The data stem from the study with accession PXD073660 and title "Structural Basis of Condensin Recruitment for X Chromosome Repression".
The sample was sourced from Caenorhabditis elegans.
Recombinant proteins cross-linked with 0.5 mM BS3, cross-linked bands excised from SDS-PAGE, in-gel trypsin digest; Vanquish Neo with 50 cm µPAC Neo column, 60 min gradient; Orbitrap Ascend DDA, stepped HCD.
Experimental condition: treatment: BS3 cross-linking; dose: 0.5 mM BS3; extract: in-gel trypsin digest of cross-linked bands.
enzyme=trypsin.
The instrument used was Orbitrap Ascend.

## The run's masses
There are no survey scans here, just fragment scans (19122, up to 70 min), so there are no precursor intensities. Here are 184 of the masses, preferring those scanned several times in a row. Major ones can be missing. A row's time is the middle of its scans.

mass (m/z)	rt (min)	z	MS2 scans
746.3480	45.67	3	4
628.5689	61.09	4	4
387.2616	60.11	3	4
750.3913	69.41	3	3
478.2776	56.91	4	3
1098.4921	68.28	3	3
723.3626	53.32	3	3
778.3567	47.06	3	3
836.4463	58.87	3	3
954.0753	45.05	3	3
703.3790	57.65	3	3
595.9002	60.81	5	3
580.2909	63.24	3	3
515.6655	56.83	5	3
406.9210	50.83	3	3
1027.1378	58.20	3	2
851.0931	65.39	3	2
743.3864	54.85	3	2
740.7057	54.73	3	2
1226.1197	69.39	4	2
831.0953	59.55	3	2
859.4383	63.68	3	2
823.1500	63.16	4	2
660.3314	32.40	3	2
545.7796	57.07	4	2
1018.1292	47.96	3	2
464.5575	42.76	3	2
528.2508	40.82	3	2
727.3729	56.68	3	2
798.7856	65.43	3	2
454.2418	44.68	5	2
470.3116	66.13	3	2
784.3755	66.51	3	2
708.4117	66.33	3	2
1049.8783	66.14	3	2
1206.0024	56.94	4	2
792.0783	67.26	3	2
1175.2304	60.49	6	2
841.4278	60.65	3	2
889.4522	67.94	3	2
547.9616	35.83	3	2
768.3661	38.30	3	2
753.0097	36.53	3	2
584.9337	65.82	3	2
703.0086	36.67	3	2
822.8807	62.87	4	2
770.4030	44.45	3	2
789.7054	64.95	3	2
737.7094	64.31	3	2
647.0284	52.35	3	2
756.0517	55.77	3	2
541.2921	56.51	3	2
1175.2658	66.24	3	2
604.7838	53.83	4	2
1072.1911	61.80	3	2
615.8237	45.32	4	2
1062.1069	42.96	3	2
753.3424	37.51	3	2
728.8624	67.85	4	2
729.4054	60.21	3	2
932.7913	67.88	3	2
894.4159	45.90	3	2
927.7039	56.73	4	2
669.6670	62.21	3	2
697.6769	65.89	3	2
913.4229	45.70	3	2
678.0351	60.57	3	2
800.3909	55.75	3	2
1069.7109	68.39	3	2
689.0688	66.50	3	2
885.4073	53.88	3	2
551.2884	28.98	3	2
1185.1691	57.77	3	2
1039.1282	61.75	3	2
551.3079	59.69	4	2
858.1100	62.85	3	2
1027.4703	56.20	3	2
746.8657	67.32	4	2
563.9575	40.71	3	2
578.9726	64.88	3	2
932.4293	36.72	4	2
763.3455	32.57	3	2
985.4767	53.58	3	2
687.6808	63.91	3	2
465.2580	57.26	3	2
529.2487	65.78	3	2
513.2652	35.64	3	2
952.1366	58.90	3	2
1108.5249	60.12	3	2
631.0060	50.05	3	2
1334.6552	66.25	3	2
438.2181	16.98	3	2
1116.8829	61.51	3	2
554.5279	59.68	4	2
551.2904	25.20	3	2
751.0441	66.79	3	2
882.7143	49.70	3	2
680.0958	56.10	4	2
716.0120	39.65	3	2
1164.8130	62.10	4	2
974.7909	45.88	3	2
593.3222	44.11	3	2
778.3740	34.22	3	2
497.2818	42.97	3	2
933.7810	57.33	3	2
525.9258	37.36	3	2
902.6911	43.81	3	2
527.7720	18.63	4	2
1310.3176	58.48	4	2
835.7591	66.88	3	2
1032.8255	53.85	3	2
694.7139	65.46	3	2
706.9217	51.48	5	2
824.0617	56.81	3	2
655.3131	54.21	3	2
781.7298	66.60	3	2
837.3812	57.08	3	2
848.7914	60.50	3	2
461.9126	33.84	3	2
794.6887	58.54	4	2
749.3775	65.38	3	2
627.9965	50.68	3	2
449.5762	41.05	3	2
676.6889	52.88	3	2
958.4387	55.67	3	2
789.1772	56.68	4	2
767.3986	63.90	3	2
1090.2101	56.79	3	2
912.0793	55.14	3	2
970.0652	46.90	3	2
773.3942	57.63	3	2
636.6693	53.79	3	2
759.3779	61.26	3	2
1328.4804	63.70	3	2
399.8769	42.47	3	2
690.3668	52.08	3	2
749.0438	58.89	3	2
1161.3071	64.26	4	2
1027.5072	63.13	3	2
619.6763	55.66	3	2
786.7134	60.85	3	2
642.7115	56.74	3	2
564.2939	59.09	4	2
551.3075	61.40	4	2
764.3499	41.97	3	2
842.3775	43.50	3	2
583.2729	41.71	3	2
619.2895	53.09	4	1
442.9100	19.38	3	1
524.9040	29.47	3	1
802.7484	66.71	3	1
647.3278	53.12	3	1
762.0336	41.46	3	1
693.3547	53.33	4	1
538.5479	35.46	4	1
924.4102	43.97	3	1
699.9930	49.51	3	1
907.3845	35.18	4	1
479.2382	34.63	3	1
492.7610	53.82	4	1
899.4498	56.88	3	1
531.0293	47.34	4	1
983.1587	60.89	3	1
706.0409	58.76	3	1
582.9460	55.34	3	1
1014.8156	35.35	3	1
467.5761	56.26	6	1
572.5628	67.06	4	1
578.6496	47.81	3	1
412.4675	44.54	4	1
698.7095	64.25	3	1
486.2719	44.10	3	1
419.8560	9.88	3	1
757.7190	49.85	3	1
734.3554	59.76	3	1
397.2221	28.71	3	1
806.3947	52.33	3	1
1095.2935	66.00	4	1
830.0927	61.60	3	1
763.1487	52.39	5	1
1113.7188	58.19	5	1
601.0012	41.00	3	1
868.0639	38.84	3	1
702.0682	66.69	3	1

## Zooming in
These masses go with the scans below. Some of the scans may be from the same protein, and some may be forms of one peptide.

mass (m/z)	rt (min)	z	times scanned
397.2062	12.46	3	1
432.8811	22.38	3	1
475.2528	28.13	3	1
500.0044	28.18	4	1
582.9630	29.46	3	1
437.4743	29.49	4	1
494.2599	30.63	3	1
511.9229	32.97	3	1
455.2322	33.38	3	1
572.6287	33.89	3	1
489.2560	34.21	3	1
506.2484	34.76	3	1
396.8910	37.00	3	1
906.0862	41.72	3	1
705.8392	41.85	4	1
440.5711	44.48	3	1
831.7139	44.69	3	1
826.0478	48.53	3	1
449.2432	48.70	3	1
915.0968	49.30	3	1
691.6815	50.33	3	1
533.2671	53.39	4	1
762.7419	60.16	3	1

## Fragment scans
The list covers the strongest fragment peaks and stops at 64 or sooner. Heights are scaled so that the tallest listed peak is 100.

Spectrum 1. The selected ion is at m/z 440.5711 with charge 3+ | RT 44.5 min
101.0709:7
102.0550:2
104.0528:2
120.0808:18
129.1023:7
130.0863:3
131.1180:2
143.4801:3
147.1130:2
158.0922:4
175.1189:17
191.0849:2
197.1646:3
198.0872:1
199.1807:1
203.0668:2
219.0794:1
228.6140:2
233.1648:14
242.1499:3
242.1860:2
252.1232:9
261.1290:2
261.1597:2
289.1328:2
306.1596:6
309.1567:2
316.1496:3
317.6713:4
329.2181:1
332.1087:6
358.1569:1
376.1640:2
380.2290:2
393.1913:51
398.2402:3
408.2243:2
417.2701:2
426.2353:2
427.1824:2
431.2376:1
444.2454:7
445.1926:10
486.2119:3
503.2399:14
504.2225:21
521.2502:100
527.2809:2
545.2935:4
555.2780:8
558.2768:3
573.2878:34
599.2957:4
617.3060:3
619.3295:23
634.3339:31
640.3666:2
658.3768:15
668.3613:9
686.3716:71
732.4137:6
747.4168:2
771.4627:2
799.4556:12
Fragment matches:
521.25  y4
686.37  b6
393.19  y3
573.29  b5
634.33  y5
504.22  y4-NH3
175.12  y1
658.38  a6
503.24  y4-H2O
799.46  b7
445.19  internal LSDE
668.36  b6-H2O
252.12  y4-H2O^2
555.28  b5-H2O
444.25  b4
101.07  imm. Q
306.16  y2
332.11  internal SDE
158.09  y1-NH3
545.29  a5
317.67  y5^2
617.31  y5-NH3
242.15  internal LQ
316.15  internal LSD
261.13  y4^2
242.19  b2
104.05  imm. M
102.06  imm. E
771.46  a7
289.13  y2-NH3
426.24  b4-H2O
747.42  y6
191.08  internal SM-CO
309.16  y5-NH3^2
203.07  internal SD
376.16  y3-NH3
329.22  b3
219.08  internal SM
Rank 1: KLSDELLQSMR
Assignment confidence: confident
Protein: Chromosome condensation protein dpy-27 (dpy-27, P48996)

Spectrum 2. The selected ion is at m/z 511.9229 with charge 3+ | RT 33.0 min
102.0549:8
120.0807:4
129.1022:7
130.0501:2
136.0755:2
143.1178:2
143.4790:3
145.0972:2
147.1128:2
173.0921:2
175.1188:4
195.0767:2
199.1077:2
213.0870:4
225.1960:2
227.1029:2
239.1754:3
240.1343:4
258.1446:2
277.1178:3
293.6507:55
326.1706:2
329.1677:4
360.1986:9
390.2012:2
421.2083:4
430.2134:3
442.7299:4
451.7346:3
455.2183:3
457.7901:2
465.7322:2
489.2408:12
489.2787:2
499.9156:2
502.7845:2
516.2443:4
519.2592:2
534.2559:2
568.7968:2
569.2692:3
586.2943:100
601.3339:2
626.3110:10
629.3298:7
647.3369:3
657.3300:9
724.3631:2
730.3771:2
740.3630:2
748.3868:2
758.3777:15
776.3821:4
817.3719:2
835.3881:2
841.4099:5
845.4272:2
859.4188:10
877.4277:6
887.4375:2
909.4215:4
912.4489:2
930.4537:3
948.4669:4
Fragment matches:
586.29  y5
293.65  y5^2
758.38  y7
489.24  y4
859.42  b7-H2O
360.20  y3
657.33  y6
102.05  a1
629.33  b5-H2O
877.43  b7
175.12  y1
120.08  imm. F
516.24  b4-H2O
329.17  y6^2
776.38  b6
948.47  b8
240.13  b2-H2O
277.12  internal FE
430.21  b7-H2O^2
647.34  b5
930.45  b8-H2O
569.27  y5-NH3
227.10  internal PE
199.11  internal PE-CO
390.20  internal FEI
534.26  b4
145.10  internal TA-CO
258.14  b2
173.09  internal TA
465.73  b8-H2O^2
740.36  y7-H2O
748.39  a6
Rank 1: EKFEIETAPENAR
Assignment confidence: confident
Protein: Chromosome condensation protein dpy-27 (dpy-27, P48996)

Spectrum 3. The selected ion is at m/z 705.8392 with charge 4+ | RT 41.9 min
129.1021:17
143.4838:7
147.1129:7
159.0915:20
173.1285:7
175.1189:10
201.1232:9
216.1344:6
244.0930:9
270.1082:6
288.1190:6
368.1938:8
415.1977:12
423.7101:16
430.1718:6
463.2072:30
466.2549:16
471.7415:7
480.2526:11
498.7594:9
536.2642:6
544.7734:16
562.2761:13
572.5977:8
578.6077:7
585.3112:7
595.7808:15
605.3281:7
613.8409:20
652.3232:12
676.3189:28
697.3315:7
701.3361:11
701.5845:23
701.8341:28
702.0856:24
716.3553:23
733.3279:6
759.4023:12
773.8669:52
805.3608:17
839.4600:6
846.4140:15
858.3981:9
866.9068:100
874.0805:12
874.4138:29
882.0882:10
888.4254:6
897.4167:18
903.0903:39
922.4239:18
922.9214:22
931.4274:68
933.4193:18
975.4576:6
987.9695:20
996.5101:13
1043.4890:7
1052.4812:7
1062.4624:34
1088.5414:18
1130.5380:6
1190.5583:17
Fragment matches:
866.91  y13^2
931.43  y14^2
773.87  y12^2
903.09  y21^3
1062.46  y8
463.21  y3
874.41  y20^3 iso1
701.83  precursor-NH3^4 iso1
676.32  y5
702.09  precursor-NH3^4 iso2
716.36  y11^2
701.58  precursor-NH3^4
922.92  y14-NH3^2
987.97  y15^2
159.09  imm. W
1088.54  b9
922.42  y14-H2O^2
933.42  y7
805.36  y6
1190.56  y9
544.77  b9^2
423.71  b7^2
846.41  b7
595.78  y9^2
562.28  y4
652.32  y10^2
874.08  y20^3
415.20  b7-NH3^2
701.34  precursor-H2O^4
480.25  b8^2
175.12  y1
201.12  b2
244.09  internal DQ
858.40  y13-NH3^2
471.74  b8-NH3^2
173.13  a2
1043.49  y16-NH3^2
536.26  b9-NH3^2
430.17  internal WDQ
216.13  internal SK
Rank 1: ISKQNM(+15.99)QLEWDQLKEQENVC(+57.02)QR
Assignment confidence: confident
Protein: Chromosome condensation protein dpy-27 (dpy-27, P48996)

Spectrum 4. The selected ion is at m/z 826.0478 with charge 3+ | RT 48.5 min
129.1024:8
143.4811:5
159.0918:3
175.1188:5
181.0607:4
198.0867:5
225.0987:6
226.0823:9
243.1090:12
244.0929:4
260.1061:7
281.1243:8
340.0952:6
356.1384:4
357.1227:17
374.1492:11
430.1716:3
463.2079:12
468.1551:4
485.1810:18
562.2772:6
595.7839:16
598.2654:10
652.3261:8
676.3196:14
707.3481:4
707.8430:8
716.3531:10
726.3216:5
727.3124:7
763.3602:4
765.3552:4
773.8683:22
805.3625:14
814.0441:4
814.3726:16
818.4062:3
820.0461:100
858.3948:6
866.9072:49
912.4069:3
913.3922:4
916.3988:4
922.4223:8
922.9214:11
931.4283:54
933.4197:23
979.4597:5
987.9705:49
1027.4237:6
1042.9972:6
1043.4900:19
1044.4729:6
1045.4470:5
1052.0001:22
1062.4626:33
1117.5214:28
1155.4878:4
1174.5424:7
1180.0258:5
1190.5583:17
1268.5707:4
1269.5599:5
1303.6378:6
Relative to scan 3, the neutral mass is about 344.21 Da lighter. Shared peaks include scan 3's y9, y9^2, y10^2, y11^2, y12^2, y13^2, y14^2 and y15^2.
Fragment matches:
820.05  precursor-H2O^3
931.43  y14^2
866.91  y13^2
987.97  y15^2
1062.46  y8
1117.52  y17^2
933.42  y7
773.87  y12^2
1052.00  y16^2
1043.49  y16-NH3^2
485.18  b4-NH3
1190.56  y9
357.12  b3-NH3
595.78  y9^2
805.36  y6
676.32  y5
463.21  y3
243.11  b2
374.15  b3
922.92  y14-NH3^2
598.27  b5-NH3
716.35  y11^2
226.08  b2-NH3
652.33  y10^2
707.84  b11^2
922.42  y14-H2O^2
1174.54  y18^2
260.11  internal MQ
727.31  b6-NH3
225.10  b2-H2O
1303.64  y10
1027.42  b8-H2O
858.39  y13-NH3^2
562.28  y4
1043.00  y16-H2O^2
726.32  b6-H2O
979.46  y15-NH3^2
1269.56  b10-NH3
175.12  y1
1045.45  b8
1268.57  b10-H2O
763.36  b12-H2O^2
356.14  b3-H2O
765.36  y12-NH3^2
244.09  internal DQ
916.40  y7-NH3
1155.49  b9-H2O
913.39  b7-NH3
707.35  y11-H2O^2
912.41  b7-H2O
430.17  internal WDQ
159.09  imm. W
Rank 1: QNMQLEWDQLKEQENVC(+57.02)QR
Assignment confidence: confident
Protein: Chromosome condensation protein dpy-27 (dpy-27, P48996)

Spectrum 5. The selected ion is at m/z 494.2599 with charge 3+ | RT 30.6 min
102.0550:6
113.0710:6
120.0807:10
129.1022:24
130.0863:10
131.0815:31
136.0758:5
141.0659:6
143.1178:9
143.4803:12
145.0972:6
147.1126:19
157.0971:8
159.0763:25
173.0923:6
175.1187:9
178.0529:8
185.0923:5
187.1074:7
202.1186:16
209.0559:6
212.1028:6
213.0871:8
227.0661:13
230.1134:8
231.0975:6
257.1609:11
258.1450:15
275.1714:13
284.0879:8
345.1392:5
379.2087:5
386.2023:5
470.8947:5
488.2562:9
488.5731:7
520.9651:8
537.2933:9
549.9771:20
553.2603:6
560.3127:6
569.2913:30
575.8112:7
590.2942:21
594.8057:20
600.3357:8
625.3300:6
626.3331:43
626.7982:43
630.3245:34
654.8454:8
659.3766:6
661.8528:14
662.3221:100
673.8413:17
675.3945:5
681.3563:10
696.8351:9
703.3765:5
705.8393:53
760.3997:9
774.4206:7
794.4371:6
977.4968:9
Fragment matches:
626.33  y10^2
131.08  a1
159.08  b1
129.10  y1-H2O
147.11  y1
202.12  a2
258.15  y2-NH3
661.85  y11^2
275.17  y2
257.16  y2-H2O
130.09  y1-NH3
681.36  y5
488.26  precursor-H2O^3
230.11  b2
575.81  y9^2
102.06  imm. E
553.26  y4
794.44  y6
212.10  b2-H2O
345.14  internal TEN
136.08  imm. Y
Rank 1: (+57.02)-TATENLIKYDQK
Assignment confidence: fairly confident
Protein: Chromosome condensation protein dpy-27 (dpy-27, P48996)

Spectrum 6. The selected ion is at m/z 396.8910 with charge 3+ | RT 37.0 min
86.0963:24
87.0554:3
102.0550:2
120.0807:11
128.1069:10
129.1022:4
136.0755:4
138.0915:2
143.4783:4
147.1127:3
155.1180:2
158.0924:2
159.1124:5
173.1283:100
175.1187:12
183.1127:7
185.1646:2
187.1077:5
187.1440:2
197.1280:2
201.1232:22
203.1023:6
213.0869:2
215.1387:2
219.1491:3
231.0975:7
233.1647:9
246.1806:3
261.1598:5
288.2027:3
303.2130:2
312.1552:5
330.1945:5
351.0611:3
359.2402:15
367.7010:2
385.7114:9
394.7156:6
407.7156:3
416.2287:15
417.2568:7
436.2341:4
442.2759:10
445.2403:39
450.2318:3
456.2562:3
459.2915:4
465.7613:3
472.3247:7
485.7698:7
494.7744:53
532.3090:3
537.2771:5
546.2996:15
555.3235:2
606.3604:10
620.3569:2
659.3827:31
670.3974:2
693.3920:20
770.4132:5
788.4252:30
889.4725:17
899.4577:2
Fragment matches:
173.13  a2
494.77  y8^2
445.24  y7^2
659.38  y5
788.43  y6
86.10  imm. L/I
201.12  b2
889.47  y7
546.30  y4
175.12  y1
385.71  y6-H2O^2
485.77  y8-H2O^2
231.10  internal TE
183.11  b2-H2O
417.26  y3
203.10  internal TE-CO
394.72  y6^2
330.19  y5^2
770.41  y6-H2O
436.23  y7-H2O^2
87.06  imm. N
102.06  imm. E
303.21  y2
213.09  internal TE-H2O
158.09  y1-NH3
Rank 1: SIVTELENKR
Assignment confidence: confident
Protein: Chromosome condensation protein dpy-27 (dpy-27, P48996)

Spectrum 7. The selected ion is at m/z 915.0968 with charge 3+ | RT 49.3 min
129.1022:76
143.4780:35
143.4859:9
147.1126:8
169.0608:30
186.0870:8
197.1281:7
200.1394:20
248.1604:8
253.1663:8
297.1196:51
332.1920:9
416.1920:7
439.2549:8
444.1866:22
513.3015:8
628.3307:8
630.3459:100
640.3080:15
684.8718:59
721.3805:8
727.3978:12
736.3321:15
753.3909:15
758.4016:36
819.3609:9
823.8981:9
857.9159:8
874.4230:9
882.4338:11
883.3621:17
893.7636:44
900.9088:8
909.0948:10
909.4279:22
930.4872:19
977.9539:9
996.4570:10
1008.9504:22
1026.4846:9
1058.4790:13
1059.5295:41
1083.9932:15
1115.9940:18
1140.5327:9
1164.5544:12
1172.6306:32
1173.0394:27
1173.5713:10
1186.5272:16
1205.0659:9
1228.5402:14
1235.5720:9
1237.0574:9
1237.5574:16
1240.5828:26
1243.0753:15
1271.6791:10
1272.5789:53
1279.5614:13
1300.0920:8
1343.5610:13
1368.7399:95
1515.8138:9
Fragment matches:
129.10  y1-H2O
1272.58  y22^2
893.76  precursor-CH4SO^3
1240.58  y22-CH4SO^2
1008.95  y17^2
909.43  precursor-NH3^3
200.14  b2
1115.99  y19^2
883.36  y7
1237.56  y21^2 iso1
1083.99  y19-CH4SO^2
736.33  y6
1228.54  y10
1279.56  y11-CH4SO
1058.48  y18^2
1343.56  y11
727.40  b7
909.09  precursor-H2O^3
332.19  y3
1026.48  y18-CH4SO^2
823.90  b15^2
1205.07  y21-CH4SO^2
874.42  b16^2
819.36  y7-CH4SO
1237.06  y21^2
147.11  y1
513.30  b5
628.33  b6
253.17  b3-H2O
900.91  y15^2
Rank 1: AKAELDVSESELKDMTIM(+15.99)M(+15.99)EQGQK
Assignment confidence: confident
Protein: Chromosome condensation protein dpy-27 (dpy-27, P48996)

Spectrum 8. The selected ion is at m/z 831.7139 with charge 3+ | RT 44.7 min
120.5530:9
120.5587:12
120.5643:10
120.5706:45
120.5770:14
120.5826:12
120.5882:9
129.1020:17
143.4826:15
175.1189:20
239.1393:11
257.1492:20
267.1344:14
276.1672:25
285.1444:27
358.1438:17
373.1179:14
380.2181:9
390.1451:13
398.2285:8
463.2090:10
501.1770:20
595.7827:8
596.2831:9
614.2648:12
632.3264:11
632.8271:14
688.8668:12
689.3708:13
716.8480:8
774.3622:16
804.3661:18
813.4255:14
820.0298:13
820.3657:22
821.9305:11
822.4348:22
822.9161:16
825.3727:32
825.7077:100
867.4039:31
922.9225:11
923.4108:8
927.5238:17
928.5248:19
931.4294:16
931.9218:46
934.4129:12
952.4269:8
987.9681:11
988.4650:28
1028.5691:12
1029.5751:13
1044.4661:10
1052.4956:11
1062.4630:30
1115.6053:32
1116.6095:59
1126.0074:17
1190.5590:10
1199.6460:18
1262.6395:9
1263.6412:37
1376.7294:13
Compared with scan 4, the neutral mass is about 17.00 Da heavier. The peaks in common include scan 4's y1, y3, y8, y9 and y9^2. Shifted by that mass, divided by the ion's charge: scan 4's y17^2 to 1126.01.
Fragment matches:
825.71  precursor-H2O^3
931.92  y14^2
867.40  y13^2
1062.46  y8
988.47  y15^2
175.12  y1
501.18  b4-NH3
1126.01  y17^2
774.36  y12^2
373.12  b3-NH3
390.15  b3
614.26  b5-NH3
922.92  y14-H2O^2
1052.50  y16^2
463.21  y3
1190.56  y9
1044.47  y8-H2O
596.28  y9^2 iso1
923.41  y14-NH3^2
595.78  y9^2
716.85  y11^2
Rank 1: QNM(+15.99)QLEWDQ(+0.98)LKEQENVC(+57.02)QR
Assignment confidence: fairly confident
Protein: Chromosome condensation protein dpy-27 (dpy-27, P48996)

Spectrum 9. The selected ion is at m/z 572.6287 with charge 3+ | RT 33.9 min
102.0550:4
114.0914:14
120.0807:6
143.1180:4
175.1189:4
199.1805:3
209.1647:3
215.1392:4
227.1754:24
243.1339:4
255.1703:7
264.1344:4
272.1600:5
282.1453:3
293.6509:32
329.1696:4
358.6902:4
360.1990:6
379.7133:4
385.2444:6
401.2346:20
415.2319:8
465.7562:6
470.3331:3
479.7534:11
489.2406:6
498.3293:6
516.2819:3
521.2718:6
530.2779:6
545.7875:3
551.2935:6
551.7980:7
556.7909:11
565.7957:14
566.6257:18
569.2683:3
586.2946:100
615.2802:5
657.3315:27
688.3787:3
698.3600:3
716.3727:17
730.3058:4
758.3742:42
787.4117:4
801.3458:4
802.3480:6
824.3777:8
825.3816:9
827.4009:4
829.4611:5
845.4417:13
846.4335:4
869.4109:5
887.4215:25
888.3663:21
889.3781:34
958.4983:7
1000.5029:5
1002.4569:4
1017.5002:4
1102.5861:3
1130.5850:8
Against scan 2, this peptide measures about 182.12 Da heavier. Recurring here: scan 2's y1, y3, y4, y5, y5^2, y6, y6^2 and y7. Moved by the same mass: that scan's b4 to 716.37 (b5 here), b5 to 829.46 (b6 here), b6 to 958.50 (b7 here), b8 to 1130.59 (b9 here).
Fragment matches:
586.29  y5
758.37  y7
293.65  y5^2
657.33  y6
887.42  y8
566.63  precursor-H2O^3
716.37  b5
565.80  b9^2
556.79  b9-H2O^2
479.75  b7^2
415.23  b6^2
1130.59  b9
958.50  b7
530.28  b8^2
120.08  imm. F
360.20  y3
489.24  y4
521.27  b8-H2O^2
869.41  y8-H2O
1000.50  y9
829.46  b6
243.13  internal EI
215.14  internal EI-CO
329.17  y6^2
358.69  b5^2
102.06  imm. E
175.12  y1
569.27  y5-NH3
698.36  b5-H2O
688.38  a5
1102.59  a9
Rank 1: (+26.02)-REKFEIETAPENAR
Assignment confidence: leaning
Protein: Chromosome condensation protein dpy-27 (dpy-27, P48996), if the peptide is right

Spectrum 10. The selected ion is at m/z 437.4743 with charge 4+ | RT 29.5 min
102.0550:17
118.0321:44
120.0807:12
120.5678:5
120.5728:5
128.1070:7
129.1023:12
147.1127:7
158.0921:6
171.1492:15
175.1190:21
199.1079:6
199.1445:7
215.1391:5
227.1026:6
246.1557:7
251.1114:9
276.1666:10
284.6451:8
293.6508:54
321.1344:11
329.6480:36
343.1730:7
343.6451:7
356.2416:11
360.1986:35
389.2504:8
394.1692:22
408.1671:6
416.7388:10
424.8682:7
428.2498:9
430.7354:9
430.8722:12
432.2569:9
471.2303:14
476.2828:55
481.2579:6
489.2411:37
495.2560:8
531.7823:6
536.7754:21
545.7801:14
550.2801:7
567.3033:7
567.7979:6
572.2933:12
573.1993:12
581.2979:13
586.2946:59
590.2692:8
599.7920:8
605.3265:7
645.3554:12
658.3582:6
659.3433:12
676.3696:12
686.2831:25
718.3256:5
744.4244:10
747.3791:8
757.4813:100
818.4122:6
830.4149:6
Fragment matches:
586.29  y5
293.65  y5^2
489.24  y4
360.20  y3
175.12  y1
536.78  b8-H2O^2
102.06  imm. E
545.78  b8^2
471.23  y4-H2O
581.30  b9^2
120.08  imm. F
572.29  b9-H2O^2
430.74  b6^2
747.38  b5
284.65  y5-H2O^2
495.26  b7^2
343.17  b2
246.16  y2
158.09  y1-NH3
Rank 1: (+57.02)-REKFEIETAPENAR
Assignment confidence: doubtful
Other contenders: REK(+57.02)FEIETAPENAR (doubtful); RE(+57.02)KFEIETAPENAR (doubtful); REKFE(+57.02)IETAPENAR (doubtful)
These differ only in where the modification sits.
Protein: Chromosome condensation protein dpy-27 (dpy-27, P48996), if the peptide is right

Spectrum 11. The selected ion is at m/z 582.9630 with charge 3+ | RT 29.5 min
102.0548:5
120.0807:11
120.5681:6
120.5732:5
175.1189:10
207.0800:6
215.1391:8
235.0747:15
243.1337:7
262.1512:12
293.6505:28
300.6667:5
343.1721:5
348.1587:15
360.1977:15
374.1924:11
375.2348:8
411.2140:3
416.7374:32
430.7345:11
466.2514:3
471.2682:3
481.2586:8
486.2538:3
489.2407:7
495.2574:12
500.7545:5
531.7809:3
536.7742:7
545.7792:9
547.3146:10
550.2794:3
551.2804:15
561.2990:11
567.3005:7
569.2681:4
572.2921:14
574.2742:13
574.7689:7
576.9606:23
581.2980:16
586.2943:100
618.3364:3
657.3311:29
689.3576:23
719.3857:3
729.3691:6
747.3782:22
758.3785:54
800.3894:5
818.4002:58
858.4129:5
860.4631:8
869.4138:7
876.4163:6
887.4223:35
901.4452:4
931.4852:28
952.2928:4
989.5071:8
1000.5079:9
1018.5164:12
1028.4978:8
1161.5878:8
Fragment matches:
586.29  y5
758.38  y7
887.42  y8
657.33  y6
293.65  y5^2
576.96  precursor-H2O^3
747.38  b5
581.30  b9^2
360.20  y3
572.29  b9-H2O^2
495.26  b7^2
430.73  b6^2
120.08  imm. F
374.19  b5^2
175.12  y1
1000.51  y9
545.78  b8^2
215.14  internal EI-CO
860.46  b6
989.51  b7
1161.59  b9
243.13  internal EI
536.77  b8-H2O^2
489.24  y4
869.41  y8-H2O
729.37  b5-H2O
300.67  b4-H2O^2
500.75  y9^2
343.17  y3-NH3
102.05  imm. E
569.27  y5-NH3
618.34  b4
719.39  a5
486.25  b7-H2O^2
471.27  b3
Rank 1: REK(+57.02)FEIETAPENAR
Assignment confidence: doubtful
Other contenders: (+57.02)-REKFEIETAPENAR (doubtful); RE(+57.02)KFEIETAPENAR (doubtful)
These differ only in where the modification sits.
Protein: Chromosome condensation protein dpy-27 (dpy-27, P48996), if the peptide is right

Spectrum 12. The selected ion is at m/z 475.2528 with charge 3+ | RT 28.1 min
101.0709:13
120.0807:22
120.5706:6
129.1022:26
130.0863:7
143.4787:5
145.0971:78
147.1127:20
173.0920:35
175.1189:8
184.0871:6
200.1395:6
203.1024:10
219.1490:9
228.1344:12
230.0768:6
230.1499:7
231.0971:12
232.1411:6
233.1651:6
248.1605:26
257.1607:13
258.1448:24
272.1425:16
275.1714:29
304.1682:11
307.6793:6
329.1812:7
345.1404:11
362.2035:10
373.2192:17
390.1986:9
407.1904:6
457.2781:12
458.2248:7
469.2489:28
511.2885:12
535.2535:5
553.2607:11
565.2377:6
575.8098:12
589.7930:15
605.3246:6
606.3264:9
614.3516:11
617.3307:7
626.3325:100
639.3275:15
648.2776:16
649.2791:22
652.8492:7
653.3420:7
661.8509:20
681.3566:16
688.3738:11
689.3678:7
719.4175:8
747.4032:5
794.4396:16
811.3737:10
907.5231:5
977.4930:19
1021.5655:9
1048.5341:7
Against scan 5, the neutral mass is about 57.02 Da lighter. Recurring here: scan 5's y1, y2, y4, y5, y6, y9^2, y10^2 and y11^2. Moved by the same mass: scan 5's b2 to 173.09.
Fragment matches:
626.33  y10^2
145.10  a2
173.09  b2
275.17  y2
469.25  precursor-H2O^3
129.10  y1-H2O
258.14  y2-NH3
661.85  y11^2
147.11  y1
681.36  y5
794.44  y6
639.33  b11^2
257.16  y2-H2O
101.07  imm. Q
228.13  internal NL
511.29  y8^2
231.10  internal TE
575.81  y9^2
553.26  y4
345.14  internal TEN
203.10  internal TE-CO
390.20  y3
1021.57  y8
617.33  y10-H2O^2
653.34  y11-NH3^2
130.09  y1-NH3
652.85  y11-H2O^2
458.22  internal TENL
407.19  internal KYD
200.14  internal NL-CO
907.52  y7
535.25  y4-H2O
Rank 1: TATENLIKYDQK
Assignment confidence: confident
Protein: Chromosome condensation protein dpy-27 (dpy-27, P48996)

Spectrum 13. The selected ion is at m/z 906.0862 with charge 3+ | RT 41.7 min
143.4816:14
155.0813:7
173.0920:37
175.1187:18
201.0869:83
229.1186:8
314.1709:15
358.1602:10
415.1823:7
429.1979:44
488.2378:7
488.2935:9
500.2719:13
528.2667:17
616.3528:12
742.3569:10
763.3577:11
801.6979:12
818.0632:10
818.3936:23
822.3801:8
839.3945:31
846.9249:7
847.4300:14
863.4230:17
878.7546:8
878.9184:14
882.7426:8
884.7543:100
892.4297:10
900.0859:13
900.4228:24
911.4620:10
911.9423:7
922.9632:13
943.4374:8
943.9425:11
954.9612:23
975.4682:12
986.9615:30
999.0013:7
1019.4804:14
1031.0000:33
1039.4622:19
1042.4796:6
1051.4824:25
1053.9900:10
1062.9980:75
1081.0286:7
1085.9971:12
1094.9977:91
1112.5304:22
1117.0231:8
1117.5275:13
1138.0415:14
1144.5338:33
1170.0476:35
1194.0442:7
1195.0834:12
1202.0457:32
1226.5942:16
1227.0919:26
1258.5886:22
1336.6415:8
Fragment matches:
884.75  precursor-CH4SO^3
1095.00  y18^2
201.09  b2
1063.00  y18-CH4SO^2
429.20  b4
173.09  a2
1170.05  y20-CH4SO^2
1144.53  y19^2
1202.05  y20^2
839.39  b15^2
986.96  y16^2
1227.09  y21-CH4SO^2 iso1
1051.48  y17^2
900.42  precursor-H2O^3 iso1
954.96  y16-CH4SO^2
1258.59  y21^2
1112.53  y19-CH4SO^2
1039.46  y8
175.12  y1
528.27  b5
1226.59  y21-CH4SO^2
314.17  b3
1019.48  y17-CH4SO^2
878.92  y14^2
500.27  a5
900.09  precursor-H2O^3
1086.00  y18-H2O^2
616.35  y5
801.70  y20^3
943.94  y15^2 iso1
358.16  internal ELD
488.29  y4
822.38  y13^2
1336.64  y11-CH4SO
943.44  y15^2
229.12  internal LD
846.92  y14-CH4SO^2
1042.48  y17-H2O^2
Rank 1: AELDVSESELKDM(+15.99)TIMM(+31.99)EQGQKR
Assignment confidence: tentative
Other contenders: AELDVSESELKDM(+15.99)TIM(+31.99)MEQGQKR (tentative); AELDVSESELKDMTIM(+31.99)M(+15.99)EQGQKR (doubtful)
These differ only in where the modification sits.
Protein: Chromosome condensation protein dpy-27 (dpy-27, P48996)

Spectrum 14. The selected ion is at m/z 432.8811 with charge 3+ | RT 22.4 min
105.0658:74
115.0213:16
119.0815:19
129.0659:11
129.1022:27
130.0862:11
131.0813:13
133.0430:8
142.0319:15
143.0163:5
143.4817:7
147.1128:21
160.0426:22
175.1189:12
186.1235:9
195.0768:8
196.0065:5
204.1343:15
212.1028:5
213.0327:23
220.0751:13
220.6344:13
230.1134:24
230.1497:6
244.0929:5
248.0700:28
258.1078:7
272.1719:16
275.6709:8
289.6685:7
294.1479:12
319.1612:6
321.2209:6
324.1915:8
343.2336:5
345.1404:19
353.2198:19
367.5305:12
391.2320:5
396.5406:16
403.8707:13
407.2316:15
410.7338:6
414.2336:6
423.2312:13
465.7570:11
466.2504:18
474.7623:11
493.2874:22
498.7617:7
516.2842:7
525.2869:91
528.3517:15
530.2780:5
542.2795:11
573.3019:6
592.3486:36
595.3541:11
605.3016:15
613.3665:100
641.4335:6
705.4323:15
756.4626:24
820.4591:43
Fragment matches:
525.29  y9^2
820.46  y7
592.35  y5
248.07  b2
129.10  y1-H2O
756.46  y7-CH4SO
493.29  y9-CH4SO^2
147.11  y1
345.14  internal TQD
353.22  y6^2
466.25  y8-NH3^2
528.35  y5-CH4SO
705.43  y6
407.23  y3
605.30  y10^2
220.08  a2
403.87  y10^3
294.15  y2
474.76  y8^2
465.76  y8-H2O^2
130.09  y1-NH3
133.04  imm. C(cam)
516.28  y9-H2O^2
641.43  y6-CH4SO
230.15  y2-CH4SO
573.30  y10-CH4SO^2
414.23  internal DLGK
410.73  y7^2
321.22  y6-CH4SO^2
343.23  y3-CH4SO
Rank 1: SC(+57.02)TQDLGKLM(+15.99)K
Assignment confidence: confident
Protein: Chromosome condensation protein dpy-27 (dpy-27, P48996)

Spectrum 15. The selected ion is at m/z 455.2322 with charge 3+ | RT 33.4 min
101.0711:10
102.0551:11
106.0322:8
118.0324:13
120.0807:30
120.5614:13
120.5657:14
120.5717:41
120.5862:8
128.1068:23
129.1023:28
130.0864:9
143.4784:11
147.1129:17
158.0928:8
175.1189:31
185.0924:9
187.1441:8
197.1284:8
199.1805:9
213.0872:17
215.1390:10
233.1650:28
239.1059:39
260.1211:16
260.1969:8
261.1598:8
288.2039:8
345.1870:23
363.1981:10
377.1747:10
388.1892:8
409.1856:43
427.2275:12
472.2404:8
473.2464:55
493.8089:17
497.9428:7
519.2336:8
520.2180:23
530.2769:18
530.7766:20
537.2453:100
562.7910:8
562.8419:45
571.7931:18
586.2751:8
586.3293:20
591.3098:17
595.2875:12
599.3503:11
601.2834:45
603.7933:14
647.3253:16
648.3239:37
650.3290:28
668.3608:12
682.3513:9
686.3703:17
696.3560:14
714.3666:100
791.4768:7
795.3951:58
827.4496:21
Fragment matches:
714.37  b6
537.25  y4
473.25  y4-CH4SO
601.28  b5
409.19  y3
175.12  y1
650.33  y5
345.19  y3-CH4SO
520.22  y4-NH3
827.45  b7
586.33  y5-CH4SO
686.37  a6
260.12  y4-H2O^2
696.36  b6-H2O
595.29  b10^2
102.06  imm. E
101.07  imm. Q
682.35  precursor^2
519.23  y4-H2O
158.09  y1-NH3
472.24  b4
Rank 1: KLS(+27.99)DELLQSM(+15.99)R
Assignment confidence: fairly confident
Protein: Chromosome condensation protein dpy-27 (dpy-27, P48996)

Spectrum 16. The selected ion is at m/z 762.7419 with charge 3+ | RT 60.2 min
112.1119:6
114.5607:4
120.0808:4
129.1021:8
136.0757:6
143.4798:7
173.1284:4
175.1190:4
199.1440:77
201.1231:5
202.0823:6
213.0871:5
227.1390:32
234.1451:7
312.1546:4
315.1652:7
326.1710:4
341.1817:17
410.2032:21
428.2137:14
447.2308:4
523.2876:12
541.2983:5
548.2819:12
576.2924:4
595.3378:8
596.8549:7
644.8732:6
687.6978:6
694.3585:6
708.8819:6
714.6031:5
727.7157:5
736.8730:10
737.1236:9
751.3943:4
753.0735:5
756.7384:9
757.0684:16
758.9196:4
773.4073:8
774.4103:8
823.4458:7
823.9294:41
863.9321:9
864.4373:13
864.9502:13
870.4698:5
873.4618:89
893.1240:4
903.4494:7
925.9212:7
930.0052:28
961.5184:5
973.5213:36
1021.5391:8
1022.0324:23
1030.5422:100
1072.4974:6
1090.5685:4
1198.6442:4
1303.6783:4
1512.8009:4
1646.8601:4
Fragment matches:
1030.54  y17^2
873.46  y14^2
199.14  a2
823.93  y13^2
973.52  y16^2
227.14  b2
930.01  y15^2
1022.03  y17-NH3^2
410.20  b4-H2O
341.18  b3
757.07  precursor-NH3^3
428.21  b4
864.95  y14-NH3^2
548.28  y4
523.29  b5-H2O
756.74  precursor-H2O^3
1021.54  y17-H2O^2
129.10  y1-H2O
773.41  y12^2
234.15  y2
315.17  internal LNS
202.08  internal NS
708.88  y11^2
201.12  internal SI
541.30  b5
173.13  internal SI-CO
1303.68  y10
1646.86  y13
Rank 1: (+26.02)-SLNSIVTELENKRIDWQSK
Assignment confidence: leaning
Protein: Chromosome condensation protein dpy-27 (dpy-27, P48996), if the peptide is right

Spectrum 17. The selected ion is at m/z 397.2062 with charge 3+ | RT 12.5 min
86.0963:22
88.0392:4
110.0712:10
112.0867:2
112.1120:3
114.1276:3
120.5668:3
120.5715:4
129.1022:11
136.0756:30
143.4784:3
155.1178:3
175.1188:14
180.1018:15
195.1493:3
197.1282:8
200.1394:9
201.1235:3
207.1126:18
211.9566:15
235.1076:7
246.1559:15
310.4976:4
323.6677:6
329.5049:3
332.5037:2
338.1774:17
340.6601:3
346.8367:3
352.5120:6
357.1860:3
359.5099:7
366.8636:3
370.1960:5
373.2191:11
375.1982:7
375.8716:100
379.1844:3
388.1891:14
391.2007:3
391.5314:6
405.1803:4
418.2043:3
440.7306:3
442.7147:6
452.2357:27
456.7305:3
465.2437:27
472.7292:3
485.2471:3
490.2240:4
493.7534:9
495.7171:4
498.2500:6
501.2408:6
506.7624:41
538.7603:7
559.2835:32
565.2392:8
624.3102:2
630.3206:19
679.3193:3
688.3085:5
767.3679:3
Fragment matches:
375.87  precursor-CH4SO^3
452.24  y7^2
86.10  imm. L/I
246.16  y2
175.12  y1
388.19  y6^2
375.20  y3
391.53  precursor-NH3^3
323.67  y5^2
490.22  y4
405.18  internal M(+15.99)KE
88.04  imm. D
391.20  precursor-H2O^3
379.18  y6-H2O^2
357.19  y3-H2O
112.11  a1
472.73  b7^2
112.09  imm. R-NH3
Rank 1: (+26.02)-LM(+15.99)KERDEAR
Assignment confidence: leaning
Protein: Chromosome condensation protein dpy-27 (dpy-27, P48996), if the peptide is right

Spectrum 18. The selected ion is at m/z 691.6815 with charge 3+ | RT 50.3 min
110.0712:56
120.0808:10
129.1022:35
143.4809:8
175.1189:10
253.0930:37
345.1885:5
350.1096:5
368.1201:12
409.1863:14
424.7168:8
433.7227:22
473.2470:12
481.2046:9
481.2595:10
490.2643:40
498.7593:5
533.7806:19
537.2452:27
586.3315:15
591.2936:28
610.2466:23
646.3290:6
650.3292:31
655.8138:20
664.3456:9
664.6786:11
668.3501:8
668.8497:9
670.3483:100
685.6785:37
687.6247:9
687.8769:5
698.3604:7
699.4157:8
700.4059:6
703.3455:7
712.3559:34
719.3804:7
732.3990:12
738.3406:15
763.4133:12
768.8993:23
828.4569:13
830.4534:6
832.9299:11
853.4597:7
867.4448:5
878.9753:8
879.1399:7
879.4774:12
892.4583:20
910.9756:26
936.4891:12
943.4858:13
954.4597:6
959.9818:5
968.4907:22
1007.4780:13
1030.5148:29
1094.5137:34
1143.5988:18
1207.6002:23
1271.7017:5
Against scan 15, this peptide measures about 709.35 Da heavier. Shared peaks include that scan's y1, y3, y4 and y5.
Fragment matches:
670.35  precursor-CH4SO^3
110.07  imm. H
490.26  b8^2
685.68  precursor-H2O^3
253.09  b2
712.36  b12^2
1094.51  y9
650.33  y5
1030.51  y9-CH4SO
591.29  b10^2
537.25  y4
910.98  y15^2
768.90  b13^2
1207.60  y10
610.25  b5
433.72  b7^2
968.49  y16^2
655.81  b11^2
892.46  y7
533.78  b9^2
1143.60  y10-CH4SO
738.34  b6
586.33  y5-CH4SO
409.19  y3
828.46  y7-CH4SO
1007.48  y8
943.49  y8-CH4SO
763.41  y6
879.48  y15-CH4SO^2 iso1
368.12  b3
936.49  y16-CH4SO^2
473.25  y4-CH4SO
732.40  y12^2
832.93  b14^2
481.26  b8-H2O^2
175.12  y1
481.20  b4
668.85  y11^2 iso1
668.35  y11^2
699.42  y6-CH4SO
878.98  y15-CH4SO^2
424.72  b7-H2O^2
853.46  y14^2
703.35  b12-H2O^2
867.44  b15-H2O^2
350.11  b3-H2O
959.98  y16-NH3^2
1271.70  y11-CH4SO
345.19  y3-CH4SO
Rank 1: HDDLEKKLSDELLQSM(+15.99)R
Assignment confidence: confident
Protein: Chromosome condensation protein dpy-27 (dpy-27, P48996)

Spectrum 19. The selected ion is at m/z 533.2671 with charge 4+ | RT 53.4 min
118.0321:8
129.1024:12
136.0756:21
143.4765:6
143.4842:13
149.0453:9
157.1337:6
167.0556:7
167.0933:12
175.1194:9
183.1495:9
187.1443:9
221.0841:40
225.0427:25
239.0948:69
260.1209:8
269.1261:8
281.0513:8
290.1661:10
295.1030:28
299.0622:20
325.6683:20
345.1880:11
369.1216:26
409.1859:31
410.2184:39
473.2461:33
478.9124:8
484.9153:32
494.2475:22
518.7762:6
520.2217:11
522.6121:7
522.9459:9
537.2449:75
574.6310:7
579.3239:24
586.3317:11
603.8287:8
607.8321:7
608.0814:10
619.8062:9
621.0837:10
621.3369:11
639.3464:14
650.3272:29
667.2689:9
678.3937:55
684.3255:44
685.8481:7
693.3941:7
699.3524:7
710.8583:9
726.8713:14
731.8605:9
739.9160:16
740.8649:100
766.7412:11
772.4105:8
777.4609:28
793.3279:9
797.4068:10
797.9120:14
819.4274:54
Fragment matches:
740.86  b12^2
537.24  y4
684.33  b11^2
473.25  y4-CH4SO
409.19  y3
650.33  y5
494.25  b12^3
325.67  y5^2
797.91  b13^2 iso1
586.33  y5-CH4SO
345.19  y3-CH4SO
520.22  y4-NH3
797.41  b13^2
619.81  b10^2
175.12  y1
667.27  b5
731.86  b12-H2O^2
260.12  y4-H2O^2
269.13  y4^2
574.63  b14^3
518.78  b8^2
Rank 1: HDDLE(+57.02)KKLSDELLQSM(+15.99)R
Assignment confidence: doubtful
Other contenders: (+57.02)-HDDLEKKLSDELLQSM(+15.99)R (doubtful); H(+57.02)DDLEKKLSDELLQSM(+15.99)R (doubtful); HDD(+57.02)LEKKLSDELLQSM(+15.99)R (doubtful)
These differ only in where the modification sits.
Protein: Chromosome condensation protein dpy-27 (dpy-27, P48996), if the peptide is right

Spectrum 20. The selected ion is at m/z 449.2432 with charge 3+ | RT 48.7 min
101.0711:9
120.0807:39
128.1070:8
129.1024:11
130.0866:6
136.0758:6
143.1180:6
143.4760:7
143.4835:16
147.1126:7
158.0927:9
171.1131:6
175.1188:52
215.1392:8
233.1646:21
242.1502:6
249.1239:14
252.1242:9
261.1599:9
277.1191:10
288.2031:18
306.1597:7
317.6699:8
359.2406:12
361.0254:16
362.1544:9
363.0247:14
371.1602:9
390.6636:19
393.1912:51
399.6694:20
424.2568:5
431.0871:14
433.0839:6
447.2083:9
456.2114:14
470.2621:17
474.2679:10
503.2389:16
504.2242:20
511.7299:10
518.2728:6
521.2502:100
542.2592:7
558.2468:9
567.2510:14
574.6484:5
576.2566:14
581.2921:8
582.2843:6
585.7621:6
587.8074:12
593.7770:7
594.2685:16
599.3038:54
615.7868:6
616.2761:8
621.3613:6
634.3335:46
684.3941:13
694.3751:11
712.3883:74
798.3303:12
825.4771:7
Fragment matches:
521.25  y4
712.39  b6
599.30  b5
175.12  y1
393.19  y3
634.33  y5
504.22  y4-NH3
470.26  b4
503.24  y4-H2O
684.39  a6
694.38  b6-H2O
101.07  imm. Q
252.12  y4-H2O^2
158.09  y1-NH3
317.67  y5^2
581.29  b5-H2O
825.48  b7
306.16  y2
242.15  internal LQ
Rank 1: (+26.02)-KLSDELLQSMR
Assignment confidence: tentative
Protein: Chromosome condensation protein dpy-27 (dpy-27, P48996), if the peptide is right

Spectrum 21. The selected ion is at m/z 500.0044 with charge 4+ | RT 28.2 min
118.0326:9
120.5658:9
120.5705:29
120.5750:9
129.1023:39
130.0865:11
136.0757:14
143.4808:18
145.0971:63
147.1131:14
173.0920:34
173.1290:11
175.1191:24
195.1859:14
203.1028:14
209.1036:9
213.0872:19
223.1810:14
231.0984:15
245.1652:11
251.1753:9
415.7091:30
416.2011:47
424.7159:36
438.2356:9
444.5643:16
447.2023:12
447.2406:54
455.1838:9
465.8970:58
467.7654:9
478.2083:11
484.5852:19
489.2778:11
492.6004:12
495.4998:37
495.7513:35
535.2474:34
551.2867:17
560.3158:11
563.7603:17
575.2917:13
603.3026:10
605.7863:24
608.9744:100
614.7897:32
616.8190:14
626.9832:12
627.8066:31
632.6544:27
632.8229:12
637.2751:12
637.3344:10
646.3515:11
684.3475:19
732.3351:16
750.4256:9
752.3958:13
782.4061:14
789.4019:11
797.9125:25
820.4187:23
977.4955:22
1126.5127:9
Against scan 12, this peptide measures about 573.25 Da heavier. Shared peaks include that scan's b2. Moved by the same mass, divided by the ion's charge: scan 12's y4 to 1126.51 (y9 here), y8^2 to 797.91 (y13^2 here).
Fragment matches:
608.97  y15^3
145.10  a2
416.20  y7-NH3^2
495.50  precursor-H2O^4
424.72  y7^2
495.75  precursor-NH3^4
173.09  b2
535.25  y5
627.81  y10^2
415.71  y7-H2O^2
632.65  y16^3
797.91  y13^2
175.12  y1
213.09  internal TE-H2O
684.35  y11^2
563.76  y9^2
231.10  internal TE
203.10  internal TE-CO
136.08  imm. Y
575.29  b10^2
789.40  y13-NH3^2
1126.51  y9
Rank 1: TATENLIKYDQK(+57.02)SSADR
Assignment confidence: leaning
Protein: Chromosome condensation protein dpy-27 (dpy-27, P48996), if the peptide is right

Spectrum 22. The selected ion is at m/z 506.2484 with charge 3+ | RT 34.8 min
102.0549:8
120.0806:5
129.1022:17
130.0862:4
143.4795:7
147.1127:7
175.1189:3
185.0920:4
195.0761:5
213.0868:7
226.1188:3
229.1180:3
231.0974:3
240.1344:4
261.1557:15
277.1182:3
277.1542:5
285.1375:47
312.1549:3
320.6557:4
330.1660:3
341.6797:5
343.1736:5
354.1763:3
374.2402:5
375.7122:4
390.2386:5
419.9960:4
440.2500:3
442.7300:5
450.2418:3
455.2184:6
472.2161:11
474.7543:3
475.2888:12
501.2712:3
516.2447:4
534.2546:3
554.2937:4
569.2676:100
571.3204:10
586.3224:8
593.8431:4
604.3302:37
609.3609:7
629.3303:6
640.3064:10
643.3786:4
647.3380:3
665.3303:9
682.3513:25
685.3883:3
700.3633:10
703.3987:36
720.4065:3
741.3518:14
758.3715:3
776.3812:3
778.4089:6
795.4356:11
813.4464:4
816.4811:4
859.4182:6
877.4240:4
Compared with scan 2, this peptide measures about 17.02 Da lighter. Shared peaks include scan 2's b4, b5, b6, b7 and y1. Shifted by that mass, divided by the ion's charge: scan 2's y3 to 343.17, y4 to 472.22, y5 to 569.27, y5^2 to 285.14, y6 to 640.31.
Fragment matches:
569.27  y5
285.14  y5^2
741.35  y7
472.22  y4
640.31  y6
102.05  a1
213.09  internal ET-H2O
859.42  b7-H2O
629.33  b5-H2O
343.17  y3
120.08  imm. F
240.13  b2-H2O
877.42  b7
320.66  y6^2
516.24  b4-H2O
277.12  internal FE
758.37  b6-H2O
175.12  y1
534.25  b4
231.10  internal ET
776.38  b6
647.34  b5
Rank 1: EKFEIETAPEN(-17.03)AR
Assignment confidence: leaning
Protein: Chromosome condensation protein dpy-27 (dpy-27, P48996), if the peptide is right

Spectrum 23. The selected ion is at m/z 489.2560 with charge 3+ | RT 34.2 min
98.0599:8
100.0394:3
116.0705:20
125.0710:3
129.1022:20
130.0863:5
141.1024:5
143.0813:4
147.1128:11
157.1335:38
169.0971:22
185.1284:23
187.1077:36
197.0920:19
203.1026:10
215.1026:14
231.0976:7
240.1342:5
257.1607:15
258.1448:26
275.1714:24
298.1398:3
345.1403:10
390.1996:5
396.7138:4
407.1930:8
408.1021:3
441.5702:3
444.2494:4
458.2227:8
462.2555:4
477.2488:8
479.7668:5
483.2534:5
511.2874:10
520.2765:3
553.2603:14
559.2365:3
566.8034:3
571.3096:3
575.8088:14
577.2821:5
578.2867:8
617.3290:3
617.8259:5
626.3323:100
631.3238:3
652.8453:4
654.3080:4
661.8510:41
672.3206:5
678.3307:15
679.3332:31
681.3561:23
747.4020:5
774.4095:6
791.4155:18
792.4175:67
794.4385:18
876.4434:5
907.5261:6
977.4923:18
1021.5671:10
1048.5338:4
Relative to scan 5, the neutral mass is about 15.01 Da lighter. Recurring here: that scan's y1, y2, y4, y5, y6, y9^2, y10^2 and y11^2. Shifted by that mass: that scan's b2 to 215.10.
Fragment matches:
626.33  y10^2
661.85  y11^2
187.11  a2
258.14  y2-NH3
275.17  y2
681.36  y5
129.10  y1-H2O
116.07  a1
197.09  b2-H2O
794.44  y6
257.16  y2-H2O
575.81  y9^2
215.10  b2
553.26  y4
147.11  y1
511.29  y8^2
345.14  internal TEN
1021.57  y8
203.10  internal TE-CO
407.19  internal KYD
458.22  internal TENL
231.10  internal TE
907.53  y7
390.20  y3
130.09  y1-NH3
483.25  precursor-H2O^3
672.32  b6
652.85  y11-H2O^2
654.31  b6-H2O
559.24  b5
298.14  b3-H2O
520.28  internal IKYD
566.80  y9-H2O^2
441.57  y11^3
617.33  y10-H2O^2
Rank 1: (+42.01)-TATENLIKYDQK
Assignment confidence: fairly confident
Protein: Chromosome condensation protein dpy-27 (dpy-27, P48996)

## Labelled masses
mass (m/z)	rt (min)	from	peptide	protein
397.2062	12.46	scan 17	(+26.02)-LM(+15.99)KERDEAR (uncertain)	dpy-27, if the peptide is right
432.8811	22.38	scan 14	SC(+57.02)TQDLGKLM(+15.99)K	dpy-27
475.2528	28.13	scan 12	TATENLIKYDQK	dpy-27
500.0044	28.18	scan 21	TATENLIKYDQK(+57.02)SSADR (uncertain)	dpy-27, if the peptide is right
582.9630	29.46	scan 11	REK(+57.02)FEIETAPENAR (only a guess)	dpy-27, if the peptide is right
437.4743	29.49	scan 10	(+57.02)-REKFEIETAPENAR (only a guess)	dpy-27, if the peptide is right
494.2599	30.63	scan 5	(+57.02)-TATENLIKYDQK	dpy-27
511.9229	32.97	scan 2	EKFEIETAPENAR	dpy-27
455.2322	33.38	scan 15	KLS(+27.99)DELLQSM(+15.99)R	dpy-27
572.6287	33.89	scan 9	(+26.02)-REKFEIETAPENAR (uncertain)	dpy-27, if the peptide is right
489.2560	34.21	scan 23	(+42.01)-TATENLIKYDQK	dpy-27
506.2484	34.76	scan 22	EKFEIETAPEN(-17.03)AR (uncertain)	dpy-27, if the peptide is right
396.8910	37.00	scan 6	SIVTELENKR	dpy-27
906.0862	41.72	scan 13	AELDVSESELKDM(+15.99)TIMM(+31.99)EQGQKR (site uncertain)	dpy-27
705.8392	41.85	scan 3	ISKQNM(+15.99)QLEWDQLKEQENVC(+57.02)QR	dpy-27
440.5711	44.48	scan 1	KLSDELLQSMR	dpy-27
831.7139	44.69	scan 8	QNM(+15.99)QLEWDQ(+0.98)LKEQENVC(+57.02)QR	dpy-27
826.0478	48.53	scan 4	QNMQLEWDQLKEQENVC(+57.02)QR	dpy-27
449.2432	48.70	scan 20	(+26.02)-KLSDELLQSMR (only a guess)	dpy-27, if the peptide is right
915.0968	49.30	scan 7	AKAELDVSESELKDMTIM(+15.99)M(+15.99)EQGQK	dpy-27
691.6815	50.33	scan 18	HDDLEKKLSDELLQSM(+15.99)R	dpy-27
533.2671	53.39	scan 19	HDDLE(+57.02)KKLSDELLQSM(+15.99)R (only a guess)	dpy-27, if the peptide is right
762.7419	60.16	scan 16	(+26.02)-SLNSIVTELENKRIDWQSK (uncertain)	dpy-27, if the peptide is right

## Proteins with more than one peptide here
- Scans 1, 2, 3, 4, 5, 6, 7, 8, 12, 13, 14, 15, 18 and 23: 10 peptides of Chromosome condensation protein dpy-27 (dpy-27, P48996). These scans cover residues 383-392, 415-425, 433-479 and 487-528 of its 1469 residues. Scans 9, 10, 11, 16, 17, 19, 20, 21 and 22 may belong here too.